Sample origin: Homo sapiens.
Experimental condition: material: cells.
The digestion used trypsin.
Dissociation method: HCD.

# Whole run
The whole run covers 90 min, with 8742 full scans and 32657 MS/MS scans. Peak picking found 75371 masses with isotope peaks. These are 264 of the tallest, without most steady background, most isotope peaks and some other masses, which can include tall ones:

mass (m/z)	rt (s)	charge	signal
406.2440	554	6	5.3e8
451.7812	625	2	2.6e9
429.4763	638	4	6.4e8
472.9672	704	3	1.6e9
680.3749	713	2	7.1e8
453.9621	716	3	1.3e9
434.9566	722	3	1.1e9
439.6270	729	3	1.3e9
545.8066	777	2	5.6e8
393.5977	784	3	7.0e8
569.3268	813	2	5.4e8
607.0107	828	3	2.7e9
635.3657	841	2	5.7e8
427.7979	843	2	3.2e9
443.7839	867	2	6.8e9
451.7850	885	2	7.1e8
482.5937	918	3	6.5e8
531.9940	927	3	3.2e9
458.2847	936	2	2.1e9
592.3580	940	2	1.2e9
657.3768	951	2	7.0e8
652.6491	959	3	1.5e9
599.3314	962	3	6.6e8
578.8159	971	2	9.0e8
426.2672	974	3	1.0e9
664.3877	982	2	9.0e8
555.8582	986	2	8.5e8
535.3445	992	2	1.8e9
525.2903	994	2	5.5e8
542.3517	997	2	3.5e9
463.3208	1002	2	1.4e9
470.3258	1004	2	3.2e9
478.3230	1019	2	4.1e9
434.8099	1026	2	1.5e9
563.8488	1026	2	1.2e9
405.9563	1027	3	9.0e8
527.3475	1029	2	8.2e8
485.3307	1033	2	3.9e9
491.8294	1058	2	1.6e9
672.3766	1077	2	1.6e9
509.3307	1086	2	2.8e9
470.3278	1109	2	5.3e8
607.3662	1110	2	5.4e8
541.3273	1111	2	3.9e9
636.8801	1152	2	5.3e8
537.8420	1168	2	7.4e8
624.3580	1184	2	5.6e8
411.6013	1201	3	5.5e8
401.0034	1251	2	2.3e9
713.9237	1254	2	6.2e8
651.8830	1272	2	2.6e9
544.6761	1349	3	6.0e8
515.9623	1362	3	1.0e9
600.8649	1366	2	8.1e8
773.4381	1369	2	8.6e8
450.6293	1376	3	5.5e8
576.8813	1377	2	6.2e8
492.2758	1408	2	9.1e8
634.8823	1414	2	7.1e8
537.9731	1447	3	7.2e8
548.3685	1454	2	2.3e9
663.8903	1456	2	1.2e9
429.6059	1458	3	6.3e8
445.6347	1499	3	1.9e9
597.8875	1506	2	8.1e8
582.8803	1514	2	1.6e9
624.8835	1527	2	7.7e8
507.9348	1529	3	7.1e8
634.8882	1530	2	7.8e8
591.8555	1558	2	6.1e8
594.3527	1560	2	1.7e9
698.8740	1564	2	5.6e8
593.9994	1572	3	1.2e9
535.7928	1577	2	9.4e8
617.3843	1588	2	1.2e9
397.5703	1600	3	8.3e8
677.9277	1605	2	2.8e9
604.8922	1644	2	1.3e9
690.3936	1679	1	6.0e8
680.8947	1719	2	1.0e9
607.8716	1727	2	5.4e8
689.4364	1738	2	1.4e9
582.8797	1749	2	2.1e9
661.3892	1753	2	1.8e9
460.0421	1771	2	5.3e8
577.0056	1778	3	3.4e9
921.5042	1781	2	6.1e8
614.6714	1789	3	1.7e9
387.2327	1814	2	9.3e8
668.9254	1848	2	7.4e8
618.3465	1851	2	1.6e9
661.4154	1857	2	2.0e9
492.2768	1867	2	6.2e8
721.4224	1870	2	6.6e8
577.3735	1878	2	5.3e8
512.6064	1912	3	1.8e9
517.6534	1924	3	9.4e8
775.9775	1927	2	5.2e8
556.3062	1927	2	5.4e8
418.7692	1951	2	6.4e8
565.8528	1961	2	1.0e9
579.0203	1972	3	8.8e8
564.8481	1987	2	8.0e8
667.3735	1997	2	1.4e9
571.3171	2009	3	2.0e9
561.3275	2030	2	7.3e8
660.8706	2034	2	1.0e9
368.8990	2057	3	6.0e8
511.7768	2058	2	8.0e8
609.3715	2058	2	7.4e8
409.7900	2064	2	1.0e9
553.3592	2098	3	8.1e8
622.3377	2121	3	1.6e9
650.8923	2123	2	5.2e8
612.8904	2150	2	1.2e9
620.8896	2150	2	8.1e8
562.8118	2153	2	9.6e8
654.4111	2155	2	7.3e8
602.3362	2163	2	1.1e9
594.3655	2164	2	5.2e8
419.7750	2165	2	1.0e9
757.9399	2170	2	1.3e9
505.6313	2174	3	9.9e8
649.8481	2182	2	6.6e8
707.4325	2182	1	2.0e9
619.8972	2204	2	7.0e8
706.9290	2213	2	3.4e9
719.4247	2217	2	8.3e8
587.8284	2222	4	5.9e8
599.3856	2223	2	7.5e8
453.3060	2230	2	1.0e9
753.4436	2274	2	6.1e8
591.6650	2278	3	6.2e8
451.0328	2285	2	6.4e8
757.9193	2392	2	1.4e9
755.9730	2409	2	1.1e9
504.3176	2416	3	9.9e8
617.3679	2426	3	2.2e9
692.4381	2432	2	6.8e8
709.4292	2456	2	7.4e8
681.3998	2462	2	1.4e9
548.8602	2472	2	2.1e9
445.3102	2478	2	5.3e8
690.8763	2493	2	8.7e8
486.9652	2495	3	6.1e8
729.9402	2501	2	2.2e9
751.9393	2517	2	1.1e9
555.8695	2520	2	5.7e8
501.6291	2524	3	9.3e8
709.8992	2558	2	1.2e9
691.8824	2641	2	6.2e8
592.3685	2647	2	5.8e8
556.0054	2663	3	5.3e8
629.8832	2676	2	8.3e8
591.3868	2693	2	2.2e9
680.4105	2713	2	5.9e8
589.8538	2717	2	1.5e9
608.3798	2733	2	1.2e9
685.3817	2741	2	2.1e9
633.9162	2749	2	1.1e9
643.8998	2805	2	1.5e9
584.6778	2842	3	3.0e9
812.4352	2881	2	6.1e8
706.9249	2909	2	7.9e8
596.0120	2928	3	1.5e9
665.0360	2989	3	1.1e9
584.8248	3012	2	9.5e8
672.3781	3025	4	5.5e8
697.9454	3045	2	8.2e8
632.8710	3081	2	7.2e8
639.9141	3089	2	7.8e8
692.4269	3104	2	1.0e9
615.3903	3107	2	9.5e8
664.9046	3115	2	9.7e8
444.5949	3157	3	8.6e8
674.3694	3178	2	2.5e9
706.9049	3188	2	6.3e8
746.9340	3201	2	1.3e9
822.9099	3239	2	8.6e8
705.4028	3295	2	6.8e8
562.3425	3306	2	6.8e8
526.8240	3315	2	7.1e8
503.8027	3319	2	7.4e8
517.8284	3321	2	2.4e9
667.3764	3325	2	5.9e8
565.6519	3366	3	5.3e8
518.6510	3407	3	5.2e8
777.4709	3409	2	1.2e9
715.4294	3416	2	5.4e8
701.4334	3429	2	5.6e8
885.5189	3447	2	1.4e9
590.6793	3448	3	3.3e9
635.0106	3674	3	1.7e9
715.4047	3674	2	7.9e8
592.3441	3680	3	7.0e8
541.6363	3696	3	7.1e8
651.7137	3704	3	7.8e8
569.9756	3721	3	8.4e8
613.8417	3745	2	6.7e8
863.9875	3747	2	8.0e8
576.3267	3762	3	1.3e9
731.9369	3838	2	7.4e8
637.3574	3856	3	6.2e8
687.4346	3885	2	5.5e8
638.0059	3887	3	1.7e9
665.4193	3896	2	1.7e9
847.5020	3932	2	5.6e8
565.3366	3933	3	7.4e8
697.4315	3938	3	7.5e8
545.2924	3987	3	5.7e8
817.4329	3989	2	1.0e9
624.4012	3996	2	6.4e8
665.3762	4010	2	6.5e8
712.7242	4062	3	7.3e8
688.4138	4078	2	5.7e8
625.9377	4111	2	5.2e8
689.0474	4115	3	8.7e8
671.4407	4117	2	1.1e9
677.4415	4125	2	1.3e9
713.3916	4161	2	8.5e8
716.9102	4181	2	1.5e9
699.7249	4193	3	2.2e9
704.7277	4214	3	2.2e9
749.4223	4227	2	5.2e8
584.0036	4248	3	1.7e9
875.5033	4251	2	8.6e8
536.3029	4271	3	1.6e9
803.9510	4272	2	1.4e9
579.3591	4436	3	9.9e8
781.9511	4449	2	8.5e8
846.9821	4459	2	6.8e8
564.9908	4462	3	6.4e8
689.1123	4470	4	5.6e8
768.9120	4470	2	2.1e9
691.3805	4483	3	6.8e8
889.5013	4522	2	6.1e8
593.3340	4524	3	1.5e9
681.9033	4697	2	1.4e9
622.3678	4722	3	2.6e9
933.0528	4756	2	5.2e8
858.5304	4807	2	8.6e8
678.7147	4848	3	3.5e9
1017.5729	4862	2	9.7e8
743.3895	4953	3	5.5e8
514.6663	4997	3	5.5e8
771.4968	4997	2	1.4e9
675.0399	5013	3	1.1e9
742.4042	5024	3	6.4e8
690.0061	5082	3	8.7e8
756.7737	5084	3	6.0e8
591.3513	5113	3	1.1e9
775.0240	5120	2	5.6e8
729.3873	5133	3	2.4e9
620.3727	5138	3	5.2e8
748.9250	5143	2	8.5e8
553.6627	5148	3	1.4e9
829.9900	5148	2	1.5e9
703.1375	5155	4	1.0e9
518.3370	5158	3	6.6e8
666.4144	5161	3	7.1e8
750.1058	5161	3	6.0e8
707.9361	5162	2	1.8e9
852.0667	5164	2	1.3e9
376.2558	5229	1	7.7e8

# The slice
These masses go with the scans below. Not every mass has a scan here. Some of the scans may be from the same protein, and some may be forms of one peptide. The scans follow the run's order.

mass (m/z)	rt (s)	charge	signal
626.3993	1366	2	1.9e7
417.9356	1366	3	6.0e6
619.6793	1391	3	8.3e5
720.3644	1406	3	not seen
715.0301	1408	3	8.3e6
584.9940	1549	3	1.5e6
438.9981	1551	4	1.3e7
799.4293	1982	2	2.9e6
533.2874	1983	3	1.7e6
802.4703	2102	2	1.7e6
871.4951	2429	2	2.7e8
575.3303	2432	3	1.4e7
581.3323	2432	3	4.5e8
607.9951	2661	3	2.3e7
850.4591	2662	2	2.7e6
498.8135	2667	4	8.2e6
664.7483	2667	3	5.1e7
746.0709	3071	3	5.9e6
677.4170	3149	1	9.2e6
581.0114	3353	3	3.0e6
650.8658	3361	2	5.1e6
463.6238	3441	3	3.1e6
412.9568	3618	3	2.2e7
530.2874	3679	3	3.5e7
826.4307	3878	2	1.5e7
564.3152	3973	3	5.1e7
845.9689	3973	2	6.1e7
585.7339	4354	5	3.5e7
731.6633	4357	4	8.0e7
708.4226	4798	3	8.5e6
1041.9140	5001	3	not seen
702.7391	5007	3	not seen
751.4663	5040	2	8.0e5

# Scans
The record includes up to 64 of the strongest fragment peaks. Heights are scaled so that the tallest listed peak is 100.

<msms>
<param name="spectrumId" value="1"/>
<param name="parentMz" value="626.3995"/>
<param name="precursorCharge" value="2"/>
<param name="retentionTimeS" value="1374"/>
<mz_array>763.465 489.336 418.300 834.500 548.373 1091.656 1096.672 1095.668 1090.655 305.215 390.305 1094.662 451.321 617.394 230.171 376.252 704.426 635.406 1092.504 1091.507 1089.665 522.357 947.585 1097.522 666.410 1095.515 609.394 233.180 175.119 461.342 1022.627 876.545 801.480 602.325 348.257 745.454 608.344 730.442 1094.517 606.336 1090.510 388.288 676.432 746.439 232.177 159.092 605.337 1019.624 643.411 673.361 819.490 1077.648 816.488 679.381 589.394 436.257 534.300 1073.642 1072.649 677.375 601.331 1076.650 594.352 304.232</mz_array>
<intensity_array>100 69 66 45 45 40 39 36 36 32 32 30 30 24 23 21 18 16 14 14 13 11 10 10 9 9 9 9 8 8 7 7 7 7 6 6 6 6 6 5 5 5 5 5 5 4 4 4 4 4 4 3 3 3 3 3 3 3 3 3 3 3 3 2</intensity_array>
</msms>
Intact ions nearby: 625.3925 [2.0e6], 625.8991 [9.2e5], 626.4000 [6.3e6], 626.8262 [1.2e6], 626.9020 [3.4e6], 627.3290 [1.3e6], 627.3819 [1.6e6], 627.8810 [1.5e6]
Peak annotations: 763.465 (y5), 489.336 (b2), 418.300 (b1), 834.500 (y6), 305.215 (tag ion), 390.305 (a1), 451.321 (y1), 617.394 (parent-H2O++), 522.357 (y2), 666.410 (y4), 609.394 (y3), 461.342 (a2), 801.480 (b6), 745.454 (y5-H2O), 730.442 (b5), 746.439 (y5-NH3), 643.411 (b4), 816.488 (y6-H2O)
Ranking:
* (+304.21)-IAPGSAK(+304.21) (confidence 99%)

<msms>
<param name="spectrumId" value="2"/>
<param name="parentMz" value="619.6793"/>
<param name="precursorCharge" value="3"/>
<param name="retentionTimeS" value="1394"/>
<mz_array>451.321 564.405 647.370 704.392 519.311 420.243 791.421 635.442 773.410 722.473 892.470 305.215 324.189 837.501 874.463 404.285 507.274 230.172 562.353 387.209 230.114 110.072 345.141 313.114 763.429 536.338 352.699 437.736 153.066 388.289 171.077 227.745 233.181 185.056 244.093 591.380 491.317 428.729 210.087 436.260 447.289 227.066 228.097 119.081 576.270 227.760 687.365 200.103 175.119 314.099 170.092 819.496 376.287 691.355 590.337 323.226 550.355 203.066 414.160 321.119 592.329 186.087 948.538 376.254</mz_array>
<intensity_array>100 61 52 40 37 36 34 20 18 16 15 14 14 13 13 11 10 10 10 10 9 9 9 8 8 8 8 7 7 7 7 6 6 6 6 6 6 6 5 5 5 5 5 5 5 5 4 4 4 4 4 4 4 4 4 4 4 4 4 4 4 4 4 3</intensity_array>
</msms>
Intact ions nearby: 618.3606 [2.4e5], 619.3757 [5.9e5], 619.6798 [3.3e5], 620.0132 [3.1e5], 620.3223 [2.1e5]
Peak annotations: 451.321 (y1), 564.405 (y2), 647.370 (b3), 704.392 (b4), 519.311 (b2), 420.243 (b1), 791.421 (b5), 635.442 (y3), 773.410 (b5-H2O), 722.473 (y4), 892.470 (b6), 305.215 (tag ion), 837.501 (y5), 874.463 (b6-H2O), 230.114 (internal-TQ), 345.141 (internal-TQD), 763.429 (a5), 185.056 (internal-DS-H2O), 244.093 (internal-QD), 491.317 (a2), 687.365 (b4-NH3), 819.496 (y5-H2O), 203.066 (internal-DS), 186.087 (internal-QG), 948.538 (y6-NH3)
Ranking:
* (+304.21)-DVQGSTQDSAIK(+304.21) (confidence 99%)

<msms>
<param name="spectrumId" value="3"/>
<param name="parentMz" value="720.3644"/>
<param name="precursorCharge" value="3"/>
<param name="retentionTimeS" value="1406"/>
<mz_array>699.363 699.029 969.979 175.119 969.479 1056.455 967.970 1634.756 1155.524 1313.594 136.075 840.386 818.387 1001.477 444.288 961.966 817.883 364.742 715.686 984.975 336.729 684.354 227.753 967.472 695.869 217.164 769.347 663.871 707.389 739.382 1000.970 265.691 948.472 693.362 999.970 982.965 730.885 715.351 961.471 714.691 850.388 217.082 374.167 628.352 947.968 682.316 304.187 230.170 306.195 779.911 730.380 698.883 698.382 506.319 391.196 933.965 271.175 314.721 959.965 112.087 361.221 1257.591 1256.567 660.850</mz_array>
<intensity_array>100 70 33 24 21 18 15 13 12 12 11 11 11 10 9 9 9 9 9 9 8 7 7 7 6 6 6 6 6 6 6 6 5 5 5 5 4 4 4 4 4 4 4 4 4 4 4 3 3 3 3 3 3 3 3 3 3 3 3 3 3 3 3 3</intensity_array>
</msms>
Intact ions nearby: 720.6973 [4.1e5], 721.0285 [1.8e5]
Peak annotations: 699.363 (parent-CH4SO+++ 13C), 699.029 (parent-CH4SO+++), 175.119 (y1), 1056.455 (y9), 1634.756 (y15-CH4SO), 1155.524 (y10), 136.075 (imm. Y), 840.386 (y7), 695.869 (b10++), 769.347 (y6), 739.382 (b11++), 730.885 (b11-NH3++), 714.691 (parent-NH3+++), 374.167 (y3-NH3), 682.316 (y5), 730.380 (b11-H2O++), 391.196 (y3), 271.175 (b2-NH3++), 112.087 (imm. R-NH3), 1256.567 (y11)
Ranking:
* (+304.21)-RPPTM(+15.99)TVSEASYQSER (confidence 99%)

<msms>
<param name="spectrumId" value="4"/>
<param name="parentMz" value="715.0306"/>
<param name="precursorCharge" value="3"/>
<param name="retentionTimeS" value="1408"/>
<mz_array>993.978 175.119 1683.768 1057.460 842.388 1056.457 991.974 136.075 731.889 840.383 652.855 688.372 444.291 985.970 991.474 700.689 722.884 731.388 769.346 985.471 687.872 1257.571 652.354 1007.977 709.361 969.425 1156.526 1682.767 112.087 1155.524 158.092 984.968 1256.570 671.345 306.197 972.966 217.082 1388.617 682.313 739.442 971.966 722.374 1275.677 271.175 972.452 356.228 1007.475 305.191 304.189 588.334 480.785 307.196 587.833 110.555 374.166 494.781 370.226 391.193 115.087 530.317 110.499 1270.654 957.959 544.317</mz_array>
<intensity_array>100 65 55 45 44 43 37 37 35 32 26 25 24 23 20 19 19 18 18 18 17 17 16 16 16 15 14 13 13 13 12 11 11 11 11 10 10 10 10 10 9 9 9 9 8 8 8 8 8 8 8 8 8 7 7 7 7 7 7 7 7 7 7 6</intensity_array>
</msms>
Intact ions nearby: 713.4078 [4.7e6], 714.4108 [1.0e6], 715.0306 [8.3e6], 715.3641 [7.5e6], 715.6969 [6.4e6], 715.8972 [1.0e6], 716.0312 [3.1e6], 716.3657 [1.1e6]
Against scan 3, this peptide measures about 16.00 Da lighter. Shared peaks include that scan's y1, y3, y5, y6, y7, y9, y10 and y11. Moved by the same mass, divided by the ion's charge: that scan's b10++ to 687.872, b11++ to 731.388.
Peak annotations: 175.119 (y1), 1057.460 (y9 13C), 1056.457 (y9), 136.075 (imm. Y), 840.383 (y7), 652.855 (b9++ 13C), 688.372 (b10++ 13C), 731.388 (b11++), 769.346 (y6), 687.872 (b10++), 1257.571 (y11 13C), 652.354 (b9++), 709.361 (parent-NH3+++), 969.425 (y8), 1156.526 (y10 13C), 1682.767 (y15), 112.087 (imm. R-NH3), 1155.524 (y10), 158.092 (y1-NH3), 1256.570 (y11), 682.313 (y5), 739.442 (b4-NH3), 722.374 (b11-H2O++), 271.175 (b2-NH3++), 588.334 (b8++ 13C), 587.833 (b8++), 374.166 (y3-NH3), 494.781 (b6++), 370.226 (b4-NH3++), 391.193 (y3), 544.317 (b7++)
Ranking:
* (+304.21)-RPPTMTVSEASYQSER (confidence 99%)

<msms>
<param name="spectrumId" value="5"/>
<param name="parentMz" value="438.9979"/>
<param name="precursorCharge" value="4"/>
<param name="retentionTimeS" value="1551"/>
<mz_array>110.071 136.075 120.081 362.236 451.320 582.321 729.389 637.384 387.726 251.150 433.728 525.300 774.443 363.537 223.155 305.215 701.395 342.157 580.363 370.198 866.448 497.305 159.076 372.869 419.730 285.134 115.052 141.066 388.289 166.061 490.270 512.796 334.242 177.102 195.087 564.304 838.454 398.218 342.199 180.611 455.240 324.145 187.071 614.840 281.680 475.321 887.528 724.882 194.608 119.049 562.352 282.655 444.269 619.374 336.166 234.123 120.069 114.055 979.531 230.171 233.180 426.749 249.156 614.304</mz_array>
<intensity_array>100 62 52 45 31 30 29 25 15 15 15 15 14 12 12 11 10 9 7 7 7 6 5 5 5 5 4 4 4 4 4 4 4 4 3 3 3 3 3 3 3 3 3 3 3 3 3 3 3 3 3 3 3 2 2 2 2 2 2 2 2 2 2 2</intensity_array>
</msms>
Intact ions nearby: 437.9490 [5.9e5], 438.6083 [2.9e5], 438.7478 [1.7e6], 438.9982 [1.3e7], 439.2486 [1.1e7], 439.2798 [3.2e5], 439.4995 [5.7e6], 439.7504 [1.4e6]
Peak annotations: 110.071 (imm. H), 136.075 (imm. Y), 120.081 (imm. F), 362.236 (b1), 451.320 (y1), 582.321 (b3), 729.389 (b4), 637.384 (y3), 387.726 (y4++), 251.150 (internal-HL), 433.728 (b5++), 525.300 (b2), 774.443 (y4), 223.155 (internal-HL-CO), 305.215 (tag ion), 701.395 (a4), 342.157 (internal-GFH), 580.363 (y2), 866.448 (b5), 497.305 (a2), 159.076 (internal-GE-CO), 372.869 (b7+++), 285.134 (internal-FH), 490.270 (b6++), 512.796 (y6++), 334.242 (a1), 195.087 (internal-HG), 838.454 (a5), 398.218 (internal-FHL), 342.199 (y6+++), 455.240 (internal-GFHL), 187.071 (internal-GE), 614.840 (y8++), 281.680 (y2-H2O++), 887.528 (y5), 562.352 (y2-H2O), 444.269 (y5++), 619.374 (y3-H2O), 979.531 (b6)
Ranking:
* (+304.21)-GYGFHLHGEK(+304.21) (confidence 99%)

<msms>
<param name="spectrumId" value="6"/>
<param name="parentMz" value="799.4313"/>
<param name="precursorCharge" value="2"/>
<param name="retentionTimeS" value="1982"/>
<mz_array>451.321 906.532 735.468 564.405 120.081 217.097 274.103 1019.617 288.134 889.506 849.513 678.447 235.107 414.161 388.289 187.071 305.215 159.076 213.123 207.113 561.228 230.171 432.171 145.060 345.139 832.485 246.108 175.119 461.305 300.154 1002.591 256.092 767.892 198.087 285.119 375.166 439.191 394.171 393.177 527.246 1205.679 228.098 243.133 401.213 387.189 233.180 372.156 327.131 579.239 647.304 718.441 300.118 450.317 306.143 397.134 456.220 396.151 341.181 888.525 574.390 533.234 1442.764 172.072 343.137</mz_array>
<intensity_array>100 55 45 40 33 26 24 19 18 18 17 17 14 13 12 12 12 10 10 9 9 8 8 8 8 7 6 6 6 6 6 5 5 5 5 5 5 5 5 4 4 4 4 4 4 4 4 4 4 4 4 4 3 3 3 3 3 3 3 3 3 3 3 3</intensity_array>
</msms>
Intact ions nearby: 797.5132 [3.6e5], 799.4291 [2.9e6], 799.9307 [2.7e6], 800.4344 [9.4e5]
Peak annotations: 451.321 (y1), 906.532 (y6), 735.468 (y4), 564.405 (y2), 120.081 (imm. F), 217.097 (b2-H2O), 274.103 (internal-SGE), 1019.617 (y7), 288.134 (b3-H2O), 889.506 (y6-NH3), 849.513 (y5), 678.447 (y3), 235.107 (b2), 187.071 (internal-GE), 305.215 (tag ion), 159.076 (internal-SA), 207.113 (a2), 561.228 (b6-H2O), 145.060 (internal-SG), 345.139 (internal-ASGE), 832.485 (y5-NH3), 246.108 (internal-SAS), 300.154 (internal-GEL), 1002.591 (y7-NH3), 256.092 (internal-SGE-H2O), 375.166 (b4-H2O), 393.177 (b4), 1205.679 (y9), 228.098 (internal-SAS-H2O), 243.133 (internal-EL), 387.189 (internal-SGEL), 579.239 (b6), 718.441 (y4-NH3), 306.143 (b3), 172.072 (internal-GN), 343.137 (internal-GNGN)
Ranking:
* FSASGELGNGNIK(+304.21) (confidence 99%)

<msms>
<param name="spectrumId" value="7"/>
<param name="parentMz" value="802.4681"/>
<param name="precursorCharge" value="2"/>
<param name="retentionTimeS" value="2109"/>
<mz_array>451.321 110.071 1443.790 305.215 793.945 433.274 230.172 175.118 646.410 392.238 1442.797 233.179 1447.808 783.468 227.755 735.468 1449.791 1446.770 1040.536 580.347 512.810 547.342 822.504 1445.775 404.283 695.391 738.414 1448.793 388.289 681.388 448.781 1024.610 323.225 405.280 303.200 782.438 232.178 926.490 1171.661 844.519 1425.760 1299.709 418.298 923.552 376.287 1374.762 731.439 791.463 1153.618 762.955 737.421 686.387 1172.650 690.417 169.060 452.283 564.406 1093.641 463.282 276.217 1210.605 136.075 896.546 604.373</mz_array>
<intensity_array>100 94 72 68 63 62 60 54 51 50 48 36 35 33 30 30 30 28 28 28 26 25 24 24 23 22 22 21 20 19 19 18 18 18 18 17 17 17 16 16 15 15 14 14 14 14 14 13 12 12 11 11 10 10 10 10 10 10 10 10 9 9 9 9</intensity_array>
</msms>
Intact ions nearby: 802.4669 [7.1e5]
Peak annotations: 451.321 (y1), 305.215 (tag ion), 793.945 (parent-NH3++), 433.274 (b1), 735.468 (y4), 1040.536 (b7), 580.347 (b2), 512.810 (y7++), 822.504 (y5), 681.388 (b3), 1024.610 (y7), 405.280 (a1), 782.438 (b4), 926.490 (b6), 1171.661 (y8), 923.552 (y6), 1153.618 (b8), 564.406 (y2)
Ranking:
* (+304.21)-QFTTSGNLK(+304.21) (confidence 99%)

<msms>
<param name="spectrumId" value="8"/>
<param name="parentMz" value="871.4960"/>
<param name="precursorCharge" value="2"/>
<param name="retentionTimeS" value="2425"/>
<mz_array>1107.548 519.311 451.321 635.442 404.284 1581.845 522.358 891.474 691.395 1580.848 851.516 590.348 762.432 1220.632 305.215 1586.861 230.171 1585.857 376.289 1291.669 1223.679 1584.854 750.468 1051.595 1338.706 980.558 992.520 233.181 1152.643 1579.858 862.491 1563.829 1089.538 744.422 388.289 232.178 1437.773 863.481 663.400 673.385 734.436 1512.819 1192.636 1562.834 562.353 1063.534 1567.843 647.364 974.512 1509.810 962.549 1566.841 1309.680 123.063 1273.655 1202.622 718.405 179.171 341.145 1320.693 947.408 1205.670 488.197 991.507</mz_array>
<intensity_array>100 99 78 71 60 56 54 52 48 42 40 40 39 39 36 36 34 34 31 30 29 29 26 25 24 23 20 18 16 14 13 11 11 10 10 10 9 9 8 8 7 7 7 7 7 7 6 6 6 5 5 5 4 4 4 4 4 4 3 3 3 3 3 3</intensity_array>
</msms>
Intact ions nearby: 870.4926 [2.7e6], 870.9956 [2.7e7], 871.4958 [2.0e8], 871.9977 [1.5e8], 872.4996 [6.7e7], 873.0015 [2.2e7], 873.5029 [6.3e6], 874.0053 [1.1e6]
Peak annotations: 1107.548 (b8), 519.311 (b2), 451.321 (y1), 635.442 (y3), 404.284 (b1), 522.358 (y2), 891.474 (b6), 691.395 (b4), 851.516 (y5), 590.348 (b3), 762.432 (b5), 1220.632 (b9), 305.215 (tag ion), 376.289 (a1), 1291.669 (b10), 1223.679 (y9), 750.468 (y4), 1051.595 (y7), 1338.706 (y10), 980.558 (y6), 992.520 (b7), 1152.643 (y8), 862.491 (parent-H2O++), 1089.538 (b8-H2O), 744.422 (b5-H2O), 863.481 (a6), 663.400 (a4), 673.385 (b4-H2O), 734.436 (a5), 1192.636 (a9), 562.353 (a3), 974.512 (b7-H2O), 962.549 (y6-H2O), 1273.655 (b10-H2O), 1202.622 (b9-H2O), 1320.693 (y10-H2O), 1205.670 (y9-H2O)
Ranking:
* (+304.21)-VDATAETDLAK(+304.21) (confidence 99%)

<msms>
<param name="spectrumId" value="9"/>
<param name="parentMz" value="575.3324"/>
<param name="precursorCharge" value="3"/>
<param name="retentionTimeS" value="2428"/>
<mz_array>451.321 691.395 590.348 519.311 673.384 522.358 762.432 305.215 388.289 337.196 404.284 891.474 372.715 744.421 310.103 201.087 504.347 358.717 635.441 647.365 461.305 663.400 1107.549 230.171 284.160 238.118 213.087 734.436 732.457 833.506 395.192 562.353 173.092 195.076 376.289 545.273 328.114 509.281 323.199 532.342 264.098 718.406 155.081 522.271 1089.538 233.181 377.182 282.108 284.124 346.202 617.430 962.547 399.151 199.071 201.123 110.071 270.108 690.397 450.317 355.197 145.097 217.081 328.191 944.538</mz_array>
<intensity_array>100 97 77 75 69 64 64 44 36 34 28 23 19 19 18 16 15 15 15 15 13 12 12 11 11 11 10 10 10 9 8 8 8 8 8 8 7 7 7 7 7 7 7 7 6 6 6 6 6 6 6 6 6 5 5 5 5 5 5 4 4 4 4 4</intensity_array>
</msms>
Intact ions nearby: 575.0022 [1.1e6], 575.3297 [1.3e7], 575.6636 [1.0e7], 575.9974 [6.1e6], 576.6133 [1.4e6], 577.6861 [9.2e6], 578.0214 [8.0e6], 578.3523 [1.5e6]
Compared with scan 8, this peptide measures about 18.00 Da lighter. Recurring here: that scan's b2, b3, b4, b5, b6, y1, y2 and y3. Moved by the same mass: scan 8's b8 to 1089.538, y4 to 732.457, y5 to 833.506, y6 to 962.547.
Peak annotations: 451.321 (y1), 691.395 (b4), 590.348 (b3), 519.311 (b2), 673.384 (b4-H2O), 522.358 (y2), 762.432 (b5), 305.215 (tag ion), 404.284 (b1), 891.474 (b6), 744.421 (b5-H2O), 310.103 (internal-ETD(-18.01)-H2O), 201.087 (internal-AE), 504.347 (y2-H2O), 635.441 (y3), 663.400 (a4), 734.436 (a5), 732.457 (y4), 833.506 (y5), 562.353 (a3), 173.092 (internal-AT), 376.289 (a1), 328.114 (internal-ETD(-18.01)), 155.081 (internal-AT-H2O), 1089.538 (b8), 617.430 (y3-H2O), 962.547 (y6), 399.151 (internal-AETD(-18.01)), 199.071 (internal-TD(-18.01)), 145.097 (internal-AT-CO), 944.538 (y6-H2O)
Ranking:
* (+304.21)-VDATAETD(-18.01)LAK(+304.21) (confidence 60%)
* (+304.21)-VDATAET(-18.01)DLAK(+304.21) (confidence 30%)
The fragments leave the site open.

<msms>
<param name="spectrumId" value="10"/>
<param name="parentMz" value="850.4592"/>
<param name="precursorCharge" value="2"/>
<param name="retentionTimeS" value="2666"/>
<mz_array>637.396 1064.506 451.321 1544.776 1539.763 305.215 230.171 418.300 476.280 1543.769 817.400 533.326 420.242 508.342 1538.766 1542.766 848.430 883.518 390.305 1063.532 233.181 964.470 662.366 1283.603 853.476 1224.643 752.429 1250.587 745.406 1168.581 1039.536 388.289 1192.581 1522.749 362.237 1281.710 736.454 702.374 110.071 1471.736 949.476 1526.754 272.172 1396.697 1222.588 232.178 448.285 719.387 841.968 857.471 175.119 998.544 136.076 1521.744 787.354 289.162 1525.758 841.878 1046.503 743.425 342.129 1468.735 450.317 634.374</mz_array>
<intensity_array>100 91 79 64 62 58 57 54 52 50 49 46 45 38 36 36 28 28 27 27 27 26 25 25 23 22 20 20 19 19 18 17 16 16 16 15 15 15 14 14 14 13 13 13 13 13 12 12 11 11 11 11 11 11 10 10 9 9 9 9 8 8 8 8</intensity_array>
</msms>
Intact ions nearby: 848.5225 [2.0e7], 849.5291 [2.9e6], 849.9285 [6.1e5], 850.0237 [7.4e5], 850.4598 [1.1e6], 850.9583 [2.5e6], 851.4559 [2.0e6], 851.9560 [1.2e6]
Peak annotations: 451.321 (y1), 305.215 (tag ion), 476.280 (b2), 817.400 (b5), 508.342 (y2), 883.518 (y5), 1063.532 (b7), 964.470 (b6), 1224.643 (y8), 1192.581 (b8), 362.237 (b1), 736.454 (y4), 702.374 (b4), 448.285 (a2), 998.544 (y6), 1046.503 (b7-NH3), 342.129 (internal-PED)
Ranking:
* (+304.21)-GNPEDFVEGK(+304.21) (confidence 99%)

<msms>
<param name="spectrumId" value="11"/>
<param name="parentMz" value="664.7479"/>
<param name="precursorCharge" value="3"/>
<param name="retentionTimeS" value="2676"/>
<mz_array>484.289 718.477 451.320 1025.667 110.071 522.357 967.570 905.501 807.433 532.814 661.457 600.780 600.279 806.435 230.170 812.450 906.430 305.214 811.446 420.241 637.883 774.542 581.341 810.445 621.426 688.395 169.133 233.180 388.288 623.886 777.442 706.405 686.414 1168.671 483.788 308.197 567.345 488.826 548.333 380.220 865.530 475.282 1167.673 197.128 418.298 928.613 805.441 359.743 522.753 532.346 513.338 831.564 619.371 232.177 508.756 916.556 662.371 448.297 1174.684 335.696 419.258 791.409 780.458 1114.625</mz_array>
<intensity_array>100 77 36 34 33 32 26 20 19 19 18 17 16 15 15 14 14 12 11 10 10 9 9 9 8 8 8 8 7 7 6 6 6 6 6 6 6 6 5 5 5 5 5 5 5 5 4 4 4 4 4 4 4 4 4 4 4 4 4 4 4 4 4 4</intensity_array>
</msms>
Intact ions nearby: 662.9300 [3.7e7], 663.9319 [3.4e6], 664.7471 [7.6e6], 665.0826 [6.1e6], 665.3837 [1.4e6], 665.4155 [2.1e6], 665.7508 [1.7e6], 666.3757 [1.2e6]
Peak annotations: 484.289 (b3++), 718.477 (y4), 451.320 (y1), 1025.667 (y7), 522.357 (y2), 967.570 (b3), 532.814 (b4++), 305.214 (tag ion), 420.241 (b1), 637.883 (b6++), 581.341 (b5++), 621.426 (y3), 169.133 (internal-PV-CO), 686.414 (b7++), 308.197 (internal-PPI), 548.333 (internal-K(+304.21)D), 475.282 (b3-H2O++), 197.128 (internal-PV), 928.613 (y6), 359.743 (y4++), 513.338 (y7++), 831.564 (y5)
Ranking:
* (+304.21)-DK(+304.21)DPPIPVAK(+304.21) (confidence 99%)

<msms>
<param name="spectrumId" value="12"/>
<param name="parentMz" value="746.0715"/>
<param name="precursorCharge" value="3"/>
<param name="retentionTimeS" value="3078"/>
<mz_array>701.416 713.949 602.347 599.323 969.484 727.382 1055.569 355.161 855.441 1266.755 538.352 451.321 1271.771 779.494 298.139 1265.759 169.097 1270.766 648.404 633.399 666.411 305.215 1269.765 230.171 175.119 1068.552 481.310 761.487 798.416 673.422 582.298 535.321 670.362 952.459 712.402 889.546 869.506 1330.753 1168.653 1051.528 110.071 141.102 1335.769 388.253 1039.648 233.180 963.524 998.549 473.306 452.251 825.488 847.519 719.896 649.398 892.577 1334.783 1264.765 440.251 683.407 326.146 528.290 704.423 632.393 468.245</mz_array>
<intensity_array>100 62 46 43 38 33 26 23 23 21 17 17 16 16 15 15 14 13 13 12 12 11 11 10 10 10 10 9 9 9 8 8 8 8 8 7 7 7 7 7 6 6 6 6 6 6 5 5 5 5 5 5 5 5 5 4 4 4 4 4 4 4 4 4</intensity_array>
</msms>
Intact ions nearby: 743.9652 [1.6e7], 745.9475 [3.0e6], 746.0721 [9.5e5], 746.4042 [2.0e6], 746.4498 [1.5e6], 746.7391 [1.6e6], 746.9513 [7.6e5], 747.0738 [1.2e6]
Peak annotations: 701.416 (b4), 602.347 (b3), 599.323 (y7), 969.484 (y12), 727.382 (y9), 1055.569 (b8), 355.161 (internal-PAEG), 855.441 (y11), 298.139 (internal-PAE), 169.097 (internal-PA), 305.215 (tag ion), 175.119 (y1), 1068.552 (y13), 798.416 (y10), 673.422 (a4), 582.298 (y7-NH3), 670.362 (y8), 952.459 (y12-NH3), 869.506 (b6), 1168.653 (b9), 1051.528 (y13-NH3), 141.102 (internal-PA-CO), 998.549 (b7), 473.306 (b2), 683.407 (b4-H2O), 326.146 (internal-PGGGG), 468.245 (internal-PAEGL)
Ranking:
* (+304.21)-PAEVPAEGLVNGAGAPGGGGVR (confidence 99%)

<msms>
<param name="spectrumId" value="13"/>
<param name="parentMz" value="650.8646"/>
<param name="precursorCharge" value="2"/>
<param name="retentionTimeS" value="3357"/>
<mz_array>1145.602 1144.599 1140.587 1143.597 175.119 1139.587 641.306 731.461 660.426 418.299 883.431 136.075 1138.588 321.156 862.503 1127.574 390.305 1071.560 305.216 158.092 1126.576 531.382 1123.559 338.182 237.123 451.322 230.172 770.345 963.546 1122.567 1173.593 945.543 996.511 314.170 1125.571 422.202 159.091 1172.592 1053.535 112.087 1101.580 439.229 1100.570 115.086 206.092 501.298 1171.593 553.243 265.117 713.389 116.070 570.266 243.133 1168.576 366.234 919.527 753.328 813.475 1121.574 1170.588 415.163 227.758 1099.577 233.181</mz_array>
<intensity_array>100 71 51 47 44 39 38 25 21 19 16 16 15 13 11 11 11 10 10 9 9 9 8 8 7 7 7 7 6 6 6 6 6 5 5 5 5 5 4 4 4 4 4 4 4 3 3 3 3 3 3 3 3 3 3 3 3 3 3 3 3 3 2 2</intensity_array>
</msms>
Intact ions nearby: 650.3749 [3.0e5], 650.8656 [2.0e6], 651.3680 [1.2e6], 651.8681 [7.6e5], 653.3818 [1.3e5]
Peak annotations: 175.119 (y1), 641.306 (y5), 731.461 (b4), 660.426 (b3), 418.299 (b1), 883.431 (y7), 136.075 (imm. Y), 321.156 (y5++), 862.503 (b5), 390.305 (a1), 305.216 (tag ion), 158.092 (y1-NH3), 531.382 (b2), 338.182 (y2), 770.345 (y6), 963.546 (b6), 945.543 (b6-H2O), 314.170 (internal-IEA), 422.202 (y3-NH3), 112.087 (imm. R-NH3), 439.229 (y3), 553.243 (y4-NH3), 570.266 (y4), 753.328 (y6-NH3)
Ranking:
* (+304.21)-LIEAMTYR (confidence 99%)

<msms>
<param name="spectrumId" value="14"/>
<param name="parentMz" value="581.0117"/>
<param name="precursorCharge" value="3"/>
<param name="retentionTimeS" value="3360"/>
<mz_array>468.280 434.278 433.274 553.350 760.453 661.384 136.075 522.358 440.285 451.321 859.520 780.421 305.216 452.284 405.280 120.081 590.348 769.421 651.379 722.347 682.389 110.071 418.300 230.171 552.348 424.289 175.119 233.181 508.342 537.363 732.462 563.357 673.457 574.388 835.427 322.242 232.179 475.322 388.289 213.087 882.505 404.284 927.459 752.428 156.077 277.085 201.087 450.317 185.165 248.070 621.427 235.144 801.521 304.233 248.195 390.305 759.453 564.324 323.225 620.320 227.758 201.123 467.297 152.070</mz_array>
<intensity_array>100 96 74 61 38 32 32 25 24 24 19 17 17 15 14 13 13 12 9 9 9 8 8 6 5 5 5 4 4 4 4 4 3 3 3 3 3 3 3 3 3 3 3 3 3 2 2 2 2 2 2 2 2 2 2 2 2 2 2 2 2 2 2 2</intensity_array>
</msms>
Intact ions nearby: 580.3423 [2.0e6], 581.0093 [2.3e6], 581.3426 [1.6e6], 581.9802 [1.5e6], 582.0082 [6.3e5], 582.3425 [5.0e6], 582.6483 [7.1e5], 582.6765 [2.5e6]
Peak annotations: 760.453 (b5), 661.384 (b4), 522.358 (y2), 451.321 (y1), 859.520 (b6), 305.216 (tag ion), 590.348 (b3), 769.421 (y4), 682.389 (y3), 418.300 (b1), 732.462 (a5), 475.322 (b2), 882.505 (y5), 390.305 (a1)
Ranking:
* (+304.21)-IGDAVVISC(+57.02)AK(+304.21) (confidence 99%)

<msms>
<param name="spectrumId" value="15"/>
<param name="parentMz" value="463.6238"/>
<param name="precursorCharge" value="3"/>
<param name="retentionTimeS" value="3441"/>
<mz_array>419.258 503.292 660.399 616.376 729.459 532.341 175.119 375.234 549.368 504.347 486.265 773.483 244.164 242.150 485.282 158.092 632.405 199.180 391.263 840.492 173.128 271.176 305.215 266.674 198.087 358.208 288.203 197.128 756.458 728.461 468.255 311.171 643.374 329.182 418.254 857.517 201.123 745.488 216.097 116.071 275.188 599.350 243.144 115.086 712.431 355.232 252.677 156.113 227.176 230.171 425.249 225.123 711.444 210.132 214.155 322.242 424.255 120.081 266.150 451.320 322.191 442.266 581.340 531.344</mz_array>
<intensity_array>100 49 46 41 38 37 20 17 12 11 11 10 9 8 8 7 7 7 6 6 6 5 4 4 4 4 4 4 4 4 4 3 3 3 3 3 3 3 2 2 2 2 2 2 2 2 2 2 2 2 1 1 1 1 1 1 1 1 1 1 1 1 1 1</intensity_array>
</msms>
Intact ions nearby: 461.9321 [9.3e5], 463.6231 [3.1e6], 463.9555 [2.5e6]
Peak annotations: 419.258 (b1), 503.292 (y4), 660.399 (b3), 616.376 (y5), 729.459 (y6), 532.341 (b2), 175.119 (y1), 375.234 (y3), 504.347 (a2), 486.265 (y4-NH3), 773.483 (b4), 242.150 (internal-LQ), 485.282 (y4-H2O), 158.092 (y1-NH3), 632.405 (a3), 199.180 (internal-LI-CO), 391.263 (a1), 840.492 (y7-NH3), 173.128 (internal-SI-CO), 271.176 (y2-NH3), 305.215 (tag ion), 198.087 (internal-QS-H2O), 358.208 (y3-NH3), 288.203 (y2), 756.458 (b4-NH3), 311.171 (internal-IQS-H2O), 643.374 (b3-NH3), 329.182 (internal-IQS), 857.517 (y7), 201.123 (internal-SI), 745.488 (a4), 216.097 (internal-QS), 599.350 (y5-NH3), 243.144 (y4-H2O++), 712.431 (y6-NH3), 355.232 (internal-LQL), 227.176 (internal-LI), 711.444 (y6-H2O), 214.155 (internal-LQ-CO), 442.266 (internal-LIQS)
Ranking:
* (+304.21)-NLQLIQSIR (confidence 99%)

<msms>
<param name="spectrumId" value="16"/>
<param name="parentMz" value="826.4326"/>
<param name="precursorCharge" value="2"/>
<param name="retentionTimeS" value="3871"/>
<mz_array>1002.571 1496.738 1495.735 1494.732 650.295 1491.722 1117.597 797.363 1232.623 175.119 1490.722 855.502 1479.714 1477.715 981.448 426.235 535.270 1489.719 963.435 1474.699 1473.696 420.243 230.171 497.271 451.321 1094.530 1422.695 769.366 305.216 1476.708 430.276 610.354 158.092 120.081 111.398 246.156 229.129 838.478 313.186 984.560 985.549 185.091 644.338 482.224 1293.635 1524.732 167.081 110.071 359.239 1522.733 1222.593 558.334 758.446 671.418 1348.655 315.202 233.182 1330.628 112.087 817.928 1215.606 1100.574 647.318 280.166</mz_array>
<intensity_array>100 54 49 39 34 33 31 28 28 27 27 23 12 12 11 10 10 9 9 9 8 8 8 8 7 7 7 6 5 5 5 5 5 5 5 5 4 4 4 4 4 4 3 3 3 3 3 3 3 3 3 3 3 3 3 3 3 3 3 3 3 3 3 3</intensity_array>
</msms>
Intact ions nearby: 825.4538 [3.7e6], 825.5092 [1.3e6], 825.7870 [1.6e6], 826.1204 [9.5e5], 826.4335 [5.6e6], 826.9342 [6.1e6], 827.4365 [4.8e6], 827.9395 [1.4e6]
Peak annotations: 1002.571 (y9), 650.295 (b3), 1117.597 (y10), 797.363 (b4), 1232.623 (y11), 175.119 (y1), 855.502 (y8), 981.448 (b6), 426.235 (internal-PSLQ), 535.270 (b2), 963.435 (b6-H2O), 420.243 (b1), 497.271 (internal-PSLQA), 1094.530 (b7), 769.366 (a4), 305.216 (tag ion), 430.276 (y4), 610.354 (internal-PSLQAI), 158.092 (y1-NH3), 120.081 (imm. F), 246.156 (y2), 229.129 (y2-NH3), 838.478 (y8-NH3), 313.186 (internal-LQA), 984.560 (y9-H2O), 985.549 (y9-NH3), 185.091 (internal-PS), 1293.635 (b9), 167.081 (internal-PS-H2O), 359.239 (y3), 1222.593 (b8), 558.334 (y5), 758.446 (y7), 671.418 (y6), 112.087 (imm. R-NH3), 1215.606 (y11-NH3), 1100.574 (y10-NH3)
Ranking:
* (+304.21)-DDDFPSLQAIAR (confidence 99%)

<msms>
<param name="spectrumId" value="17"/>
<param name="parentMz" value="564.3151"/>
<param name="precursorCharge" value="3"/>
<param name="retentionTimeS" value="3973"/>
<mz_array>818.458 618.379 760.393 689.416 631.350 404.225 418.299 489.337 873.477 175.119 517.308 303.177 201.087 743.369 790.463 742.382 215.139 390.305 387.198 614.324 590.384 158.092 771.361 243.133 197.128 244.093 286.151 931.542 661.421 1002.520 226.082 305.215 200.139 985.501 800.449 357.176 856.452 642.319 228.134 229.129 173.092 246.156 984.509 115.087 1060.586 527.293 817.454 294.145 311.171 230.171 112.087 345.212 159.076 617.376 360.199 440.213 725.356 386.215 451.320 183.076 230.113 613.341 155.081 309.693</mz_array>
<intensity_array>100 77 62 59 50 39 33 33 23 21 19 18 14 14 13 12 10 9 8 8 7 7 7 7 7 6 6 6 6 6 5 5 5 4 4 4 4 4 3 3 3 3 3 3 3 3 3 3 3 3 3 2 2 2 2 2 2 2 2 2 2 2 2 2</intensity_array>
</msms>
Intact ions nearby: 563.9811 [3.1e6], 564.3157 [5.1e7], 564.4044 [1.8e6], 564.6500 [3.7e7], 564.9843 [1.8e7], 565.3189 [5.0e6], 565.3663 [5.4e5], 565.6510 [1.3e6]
Peak annotations: 818.458 (b5), 618.379 (b3), 760.393 (y7), 689.416 (b4), 631.350 (y6), 404.225 (y4), 418.299 (b1), 489.337 (b2), 873.477 (y8), 175.119 (y1), 517.308 (y5), 303.177 (y3), 201.087 (internal-AE), 743.369 (y7-NH3), 790.463 (a5), 742.382 (y7-H2O), 215.139 (internal-LT), 390.305 (a1), 387.198 (y4-NH3), 614.324 (y6-NH3), 590.384 (a3), 158.092 (y1-NH3), 243.133 (internal-EI), 197.128 (internal-LT-H2O), 244.093 (internal-EN), 286.151 (y3-NH3), 931.542 (b6), 661.421 (a4), 1002.520 (y9), 226.082 (internal-EN-H2O), 305.215 (tag ion), 200.139 (internal-NL-CO), 985.501 (y9-NH3), 800.449 (b5-H2O), 357.176 (internal-IEN), 856.452 (y8-NH3), 228.134 (internal-NL), 229.129 (y2-NH3), 173.092 (internal-AE-CO), 246.156 (y2), 984.509 (y9-H2O), 1060.586 (b7), 112.087 (imm. R-NH3), 159.076 (internal-TG), 386.215 (y4-H2O), 183.076 (internal-AE-H2O), 230.113 (internal-TGA), 613.341 (y6-H2O)
Ranking:
* (+304.21)-IAEAEIENLTGAR (confidence 99%)

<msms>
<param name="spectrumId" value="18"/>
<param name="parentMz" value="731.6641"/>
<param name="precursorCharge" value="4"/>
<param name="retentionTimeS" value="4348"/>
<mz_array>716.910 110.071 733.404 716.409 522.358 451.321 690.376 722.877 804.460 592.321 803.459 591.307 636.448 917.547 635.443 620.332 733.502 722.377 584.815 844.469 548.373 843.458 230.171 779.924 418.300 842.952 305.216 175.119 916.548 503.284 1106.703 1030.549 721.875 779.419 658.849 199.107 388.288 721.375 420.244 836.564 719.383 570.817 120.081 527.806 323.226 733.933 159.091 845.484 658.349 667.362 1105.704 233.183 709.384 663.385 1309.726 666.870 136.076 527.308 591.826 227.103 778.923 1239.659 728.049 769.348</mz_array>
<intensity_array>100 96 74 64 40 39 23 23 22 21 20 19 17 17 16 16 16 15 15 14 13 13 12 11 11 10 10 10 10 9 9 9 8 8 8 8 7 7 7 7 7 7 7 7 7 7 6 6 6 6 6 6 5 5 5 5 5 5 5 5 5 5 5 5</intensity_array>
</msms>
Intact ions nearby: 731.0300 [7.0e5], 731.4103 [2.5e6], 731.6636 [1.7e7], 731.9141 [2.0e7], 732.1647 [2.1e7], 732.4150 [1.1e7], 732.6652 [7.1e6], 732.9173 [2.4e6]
Peak annotations: 110.071 (imm. H), 522.358 (y2), 451.321 (y1), 690.376 (b4), 803.459 (b5), 591.307 (b3), 635.443 (y3), 305.216 (tag ion), 916.548 (b6), 721.875 (b10++ 13C), 721.375 (b10++), 420.244 (b1), 527.308 (b7++), 591.826 (b8++)
Ranking:
* (+304.21)-DGNVLLHEMQIQHPTASLIAK(+304.21) (confidence 99%)

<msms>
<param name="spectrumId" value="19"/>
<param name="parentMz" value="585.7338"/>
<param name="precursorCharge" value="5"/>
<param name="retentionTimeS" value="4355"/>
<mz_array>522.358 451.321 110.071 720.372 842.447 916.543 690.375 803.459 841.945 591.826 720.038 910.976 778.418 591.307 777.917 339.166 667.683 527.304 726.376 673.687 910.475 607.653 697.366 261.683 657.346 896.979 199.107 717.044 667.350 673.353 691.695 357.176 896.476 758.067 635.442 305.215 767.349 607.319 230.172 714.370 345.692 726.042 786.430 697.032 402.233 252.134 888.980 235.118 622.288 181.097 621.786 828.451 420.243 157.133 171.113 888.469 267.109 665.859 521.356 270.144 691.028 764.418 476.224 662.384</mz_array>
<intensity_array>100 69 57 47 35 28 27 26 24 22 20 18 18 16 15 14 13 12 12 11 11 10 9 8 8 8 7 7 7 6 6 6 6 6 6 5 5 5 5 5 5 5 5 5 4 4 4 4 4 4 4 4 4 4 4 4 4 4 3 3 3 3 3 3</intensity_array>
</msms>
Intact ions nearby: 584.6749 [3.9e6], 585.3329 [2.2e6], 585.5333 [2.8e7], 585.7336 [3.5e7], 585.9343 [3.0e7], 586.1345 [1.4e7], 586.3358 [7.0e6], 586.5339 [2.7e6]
Peak annotations: 522.358 (y2), 451.321 (y1), 110.071 (imm. H), 842.447 (b12++ 13C), 916.543 (b6), 690.375 (b4), 803.459 (b5), 841.945 (b12++), 591.826 (b8++), 910.976 (b13++ 13C), 778.418 (b11++ 13C), 591.307 (b3), 777.917 (b11++), 527.304 (b7++), 726.376 (b17+++ 13C), 673.687 (b15+++ 13C), 910.475 (b13++), 607.653 (b13+++ 13C), 697.366 (b16+++ 13C), 261.683 (y2++), 657.346 (b9++), 199.107 (internal-PT), 673.353 (b15+++), 357.176 (internal-PTAS), 635.442 (y3), 305.215 (tag ion), 607.319 (b13+++), 726.042 (b17+++), 786.430 (b5-NH3), 697.032 (b16+++), 252.134 (internal-PTA-H2O), 235.118 (internal-HP), 181.097 (internal-PT-H2O), 420.243 (b1), 171.113 (internal-PT-CO), 267.109 (internal-HE), 270.144 (internal-PTA), 662.384 (a4)
Ranking:
* (+304.21)-DGNVLLHEMQIQHPTASLIAK(+304.21) at M+1 (confidence 99%)

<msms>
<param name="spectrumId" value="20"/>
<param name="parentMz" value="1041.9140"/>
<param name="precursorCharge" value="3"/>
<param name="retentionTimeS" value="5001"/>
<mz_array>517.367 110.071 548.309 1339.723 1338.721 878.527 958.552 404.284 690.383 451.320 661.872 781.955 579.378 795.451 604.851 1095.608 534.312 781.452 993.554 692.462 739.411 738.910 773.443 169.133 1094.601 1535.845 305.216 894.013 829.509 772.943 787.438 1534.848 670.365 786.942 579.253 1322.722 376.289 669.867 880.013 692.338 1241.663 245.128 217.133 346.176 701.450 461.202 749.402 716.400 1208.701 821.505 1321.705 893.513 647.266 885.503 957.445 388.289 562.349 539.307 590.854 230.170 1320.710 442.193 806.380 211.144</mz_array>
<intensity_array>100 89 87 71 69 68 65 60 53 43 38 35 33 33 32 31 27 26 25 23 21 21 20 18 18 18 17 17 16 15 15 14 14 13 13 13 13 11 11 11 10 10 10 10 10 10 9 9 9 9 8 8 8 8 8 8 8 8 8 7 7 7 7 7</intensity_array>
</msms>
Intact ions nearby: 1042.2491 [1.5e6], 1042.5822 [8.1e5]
Peak annotations: 517.367 (b2), 110.071 (imm. H), 548.309 (b7++), 1339.723 (y9 13C), 1338.721 (y9), 878.527 (y5), 958.552 (b6), 404.284 (b1), 690.383 (b10++), 451.320 (y1), 661.872 (b9++), 579.378 (y2), 795.451 (b12++), 604.851 (b8++), 1095.608 (b7), 993.554 (y6), 692.462 (y3), 739.411 (b11++ 13C), 738.910 (b11++), 1094.601 (y7), 1535.845 (y11 13C), 305.216 (tag ion), 894.013 (b14++ 13C), 829.509 (b5), 787.438 (b12-NH3++ 13C), 1534.848 (y11), 670.365 (y9++ 13C), 786.942 (b12-NH3++), 579.253 (internal-PSQEH), 376.289 (a1), 669.867 (y9++), 692.338 (internal-PSQEHL), 1241.663 (y8), 245.128 (internal-PF), 217.133 (internal-PF-CO), 346.176 (internal-PFT), 701.450 (b4), 461.202 (internal-PFTN(+0.98)), 1208.701 (b8), 821.505 (y4), 1321.705 (y9-NH3), 893.513 (b14++), 647.266 (internal-PFTN(+0.98)GE), 562.349 (y2-NH3), 539.307 (b7-H2O++), 1320.710 (y9-H2O), 442.193 (internal-PSQE), 211.144 (internal-IP)
Ranking:
* (+304.21)-VIPSQEHLNGPLPVPFTN(+0.98)GEIQK(+304.21) (confidence 99%)

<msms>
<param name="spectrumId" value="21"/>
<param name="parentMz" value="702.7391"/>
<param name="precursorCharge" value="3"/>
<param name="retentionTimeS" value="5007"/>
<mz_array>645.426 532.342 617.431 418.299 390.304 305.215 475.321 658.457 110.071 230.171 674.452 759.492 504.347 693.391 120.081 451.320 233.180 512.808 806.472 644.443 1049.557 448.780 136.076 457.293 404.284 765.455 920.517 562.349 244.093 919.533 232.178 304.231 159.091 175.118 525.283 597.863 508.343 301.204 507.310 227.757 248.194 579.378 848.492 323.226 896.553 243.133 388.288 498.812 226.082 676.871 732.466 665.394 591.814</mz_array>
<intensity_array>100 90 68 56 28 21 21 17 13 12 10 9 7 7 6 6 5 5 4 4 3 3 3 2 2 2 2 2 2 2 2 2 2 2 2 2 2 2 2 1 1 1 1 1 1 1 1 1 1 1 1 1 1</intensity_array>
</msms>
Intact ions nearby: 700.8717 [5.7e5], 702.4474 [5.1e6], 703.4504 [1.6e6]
Peak annotations: 418.299 (b1), 390.304 (a1), 305.215 (tag ion), 110.071 (imm. H), 759.492 (b4), 451.320 (y1), 512.808 (b6++), 448.780 (b5++), 765.455 (y3), 562.349 (b7++), 919.533 (y5-CH4SO), 159.091 (imm. W), 597.863 (b8++), 579.378 (y2), 848.492 (y4-CH4SO), 896.553 (b5)
Ranking:
* (+304.21)-LDILHQVAM(+15.99)WQK(+304.21) (confidence 99%)

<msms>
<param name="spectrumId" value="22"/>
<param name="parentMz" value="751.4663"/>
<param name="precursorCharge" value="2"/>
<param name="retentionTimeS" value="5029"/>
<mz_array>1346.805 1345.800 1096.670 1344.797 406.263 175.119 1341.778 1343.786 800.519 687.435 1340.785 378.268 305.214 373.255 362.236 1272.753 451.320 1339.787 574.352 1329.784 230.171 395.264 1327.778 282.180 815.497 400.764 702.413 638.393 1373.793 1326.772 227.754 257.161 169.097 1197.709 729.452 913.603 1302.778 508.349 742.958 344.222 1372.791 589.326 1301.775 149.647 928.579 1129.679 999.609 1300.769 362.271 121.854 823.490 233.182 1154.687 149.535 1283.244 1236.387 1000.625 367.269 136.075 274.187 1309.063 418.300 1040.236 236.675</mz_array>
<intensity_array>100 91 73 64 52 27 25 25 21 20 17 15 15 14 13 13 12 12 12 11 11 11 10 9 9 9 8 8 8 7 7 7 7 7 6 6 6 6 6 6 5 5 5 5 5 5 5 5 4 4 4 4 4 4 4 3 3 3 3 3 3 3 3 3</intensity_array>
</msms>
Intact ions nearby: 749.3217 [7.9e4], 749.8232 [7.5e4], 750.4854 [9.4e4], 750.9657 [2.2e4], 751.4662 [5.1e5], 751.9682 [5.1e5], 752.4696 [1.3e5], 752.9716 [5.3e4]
Peak annotations: 1096.670 (y10), 406.263 (b1), 175.119 (y1), 800.519 (b5), 687.435 (b4), 378.268 (a1), 305.214 (tag ion), 373.255 (y3), 574.352 (b3), 395.264 (internal-PAIL), 282.180 (internal-PAI), 815.497 (y7), 702.413 (y6), 257.161 (y2-NH3), 913.603 (b6), 508.349 (internal-PAILI), 742.958 (parent-NH3++), 589.326 (y5), 928.579 (y8), 1129.679 (b8), 999.609 (y9), 274.187 (y2)
Ranking:
* (+304.21)-TPAILISEVVR (confidence 99%)

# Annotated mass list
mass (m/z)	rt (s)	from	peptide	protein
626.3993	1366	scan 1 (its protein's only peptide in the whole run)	(+304.21)-IAPGSAK(+304.21)	ADAT1 (rests on one peptide)
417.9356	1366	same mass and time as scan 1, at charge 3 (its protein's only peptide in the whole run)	(+304.21)-IAPGSAK(+304.21)	ADAT1 (rests on one peptide)
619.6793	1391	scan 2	(+304.21)-DVQGSTQDSAIK(+304.21)	PDIA4
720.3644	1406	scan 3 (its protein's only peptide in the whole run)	(+304.21)-RPPTM(+15.99)TVSEASYQSER	LMO7 (rests on one peptide)
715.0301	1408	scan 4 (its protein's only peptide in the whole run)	(+304.21)-RPPTMTVSEASYQSER	LMO7 (rests on one peptide)
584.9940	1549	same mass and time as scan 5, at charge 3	(+304.21)-GYGFHLHGEK(+304.21)	NHERF1 (or a close relative)
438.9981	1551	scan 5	(+304.21)-GYGFHLHGEK(+304.21)	NHERF1 (or a close relative)
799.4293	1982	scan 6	FSASGELGNGNIK(+304.21)	PCNA
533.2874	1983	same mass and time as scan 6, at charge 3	FSASGELGNGNIK(+304.21)	PCNA
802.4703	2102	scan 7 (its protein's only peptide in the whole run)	(+304.21)-QFTTSGNLK(+304.21)	ZBTB17 (rests on one peptide)
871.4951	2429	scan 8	(+304.21)-VDATAETDLAK(+304.21)	PDIA4
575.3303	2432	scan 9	(+304.21)-VDATAETD(-18.01)LAK(+304.21) (site uncertain)	PDIA4
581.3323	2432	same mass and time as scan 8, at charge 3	(+304.21)-VDATAETDLAK(+304.21)	PDIA4
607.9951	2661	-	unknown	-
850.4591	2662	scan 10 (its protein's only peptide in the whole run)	(+304.21)-GNPEDFVEGK(+304.21)	PLCH1 (rests on one peptide)
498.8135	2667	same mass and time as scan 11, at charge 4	(+304.21)-DK(+304.21)DPPIPVAK(+304.21)	PDIA4
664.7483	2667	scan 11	(+304.21)-DK(+304.21)DPPIPVAK(+304.21)	PDIA4
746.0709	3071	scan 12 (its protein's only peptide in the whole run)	(+304.21)-PAEVPAEGLVNGAGAPGGGGVR	EHBP1L1 (rests on one peptide)
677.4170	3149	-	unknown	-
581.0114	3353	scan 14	(+304.21)-IGDAVVISC(+57.02)AK(+304.21)	PCNA
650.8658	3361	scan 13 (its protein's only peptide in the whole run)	(+304.21)-LIEAMTYR	BCKDHA (rests on one peptide)
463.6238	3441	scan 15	(+304.21)-NLQLIQSIR	ZNF598
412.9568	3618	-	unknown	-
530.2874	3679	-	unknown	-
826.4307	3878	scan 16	(+304.21)-DDDFPSLQAIAR	ZNF598
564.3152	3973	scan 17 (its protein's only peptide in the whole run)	(+304.21)-IAEAEIENLTGAR	OTUD6B (rests on one peptide)
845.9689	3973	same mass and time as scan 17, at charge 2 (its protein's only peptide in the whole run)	(+304.21)-IAEAEIENLTGAR	OTUD6B (rests on one peptide)
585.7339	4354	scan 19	(+304.21)-DGNVLLHEMQIQHPTASLIAK(+304.21) at M+1	CCT6A
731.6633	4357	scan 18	(+304.21)-DGNVLLHEMQIQHPTASLIAK(+304.21)	CCT6A
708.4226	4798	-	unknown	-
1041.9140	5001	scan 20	(+304.21)-VIPSQEHLNGPLPVPFTN(+0.98)GEIQK(+304.21)	NHERF1
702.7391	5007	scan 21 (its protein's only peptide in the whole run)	(+304.21)-LDILHQVAM(+15.99)WQK(+304.21)	MRPL4 (rests on one peptide)
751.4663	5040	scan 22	(+304.21)-TPAILISEVVR	HTT

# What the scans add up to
- Scans 2, 8, 9 and 11: 3 peptides of Protein disulfide-isomerase A4 (PDIA4, P13667). These scans cover residues 110-119, 235-245 and 375-386 of its 645 residues.
- Scans 5 and 20: 2 peptides of Na(+)/H(+) exchange regulatory cofactor NHE-RF1 (NHERF1, O14745). These scans cover residues 23-32 and 244-266 of its 358 residues. 1 of the peptides could also come from a close relative.
- Scans 6 and 14: 2 peptides of Proliferating cell nuclear antigen (PCNA, P12004). These scans cover residues 154-164 and 169-181 of its 261 residues.
- Scans 15 and 16: 2 peptides of E3 ubiquitin-protein ligase ZNF598 (ZNF598, Q86UK7). These scans cover residues 757-765 and 890-901 of its 904 residues.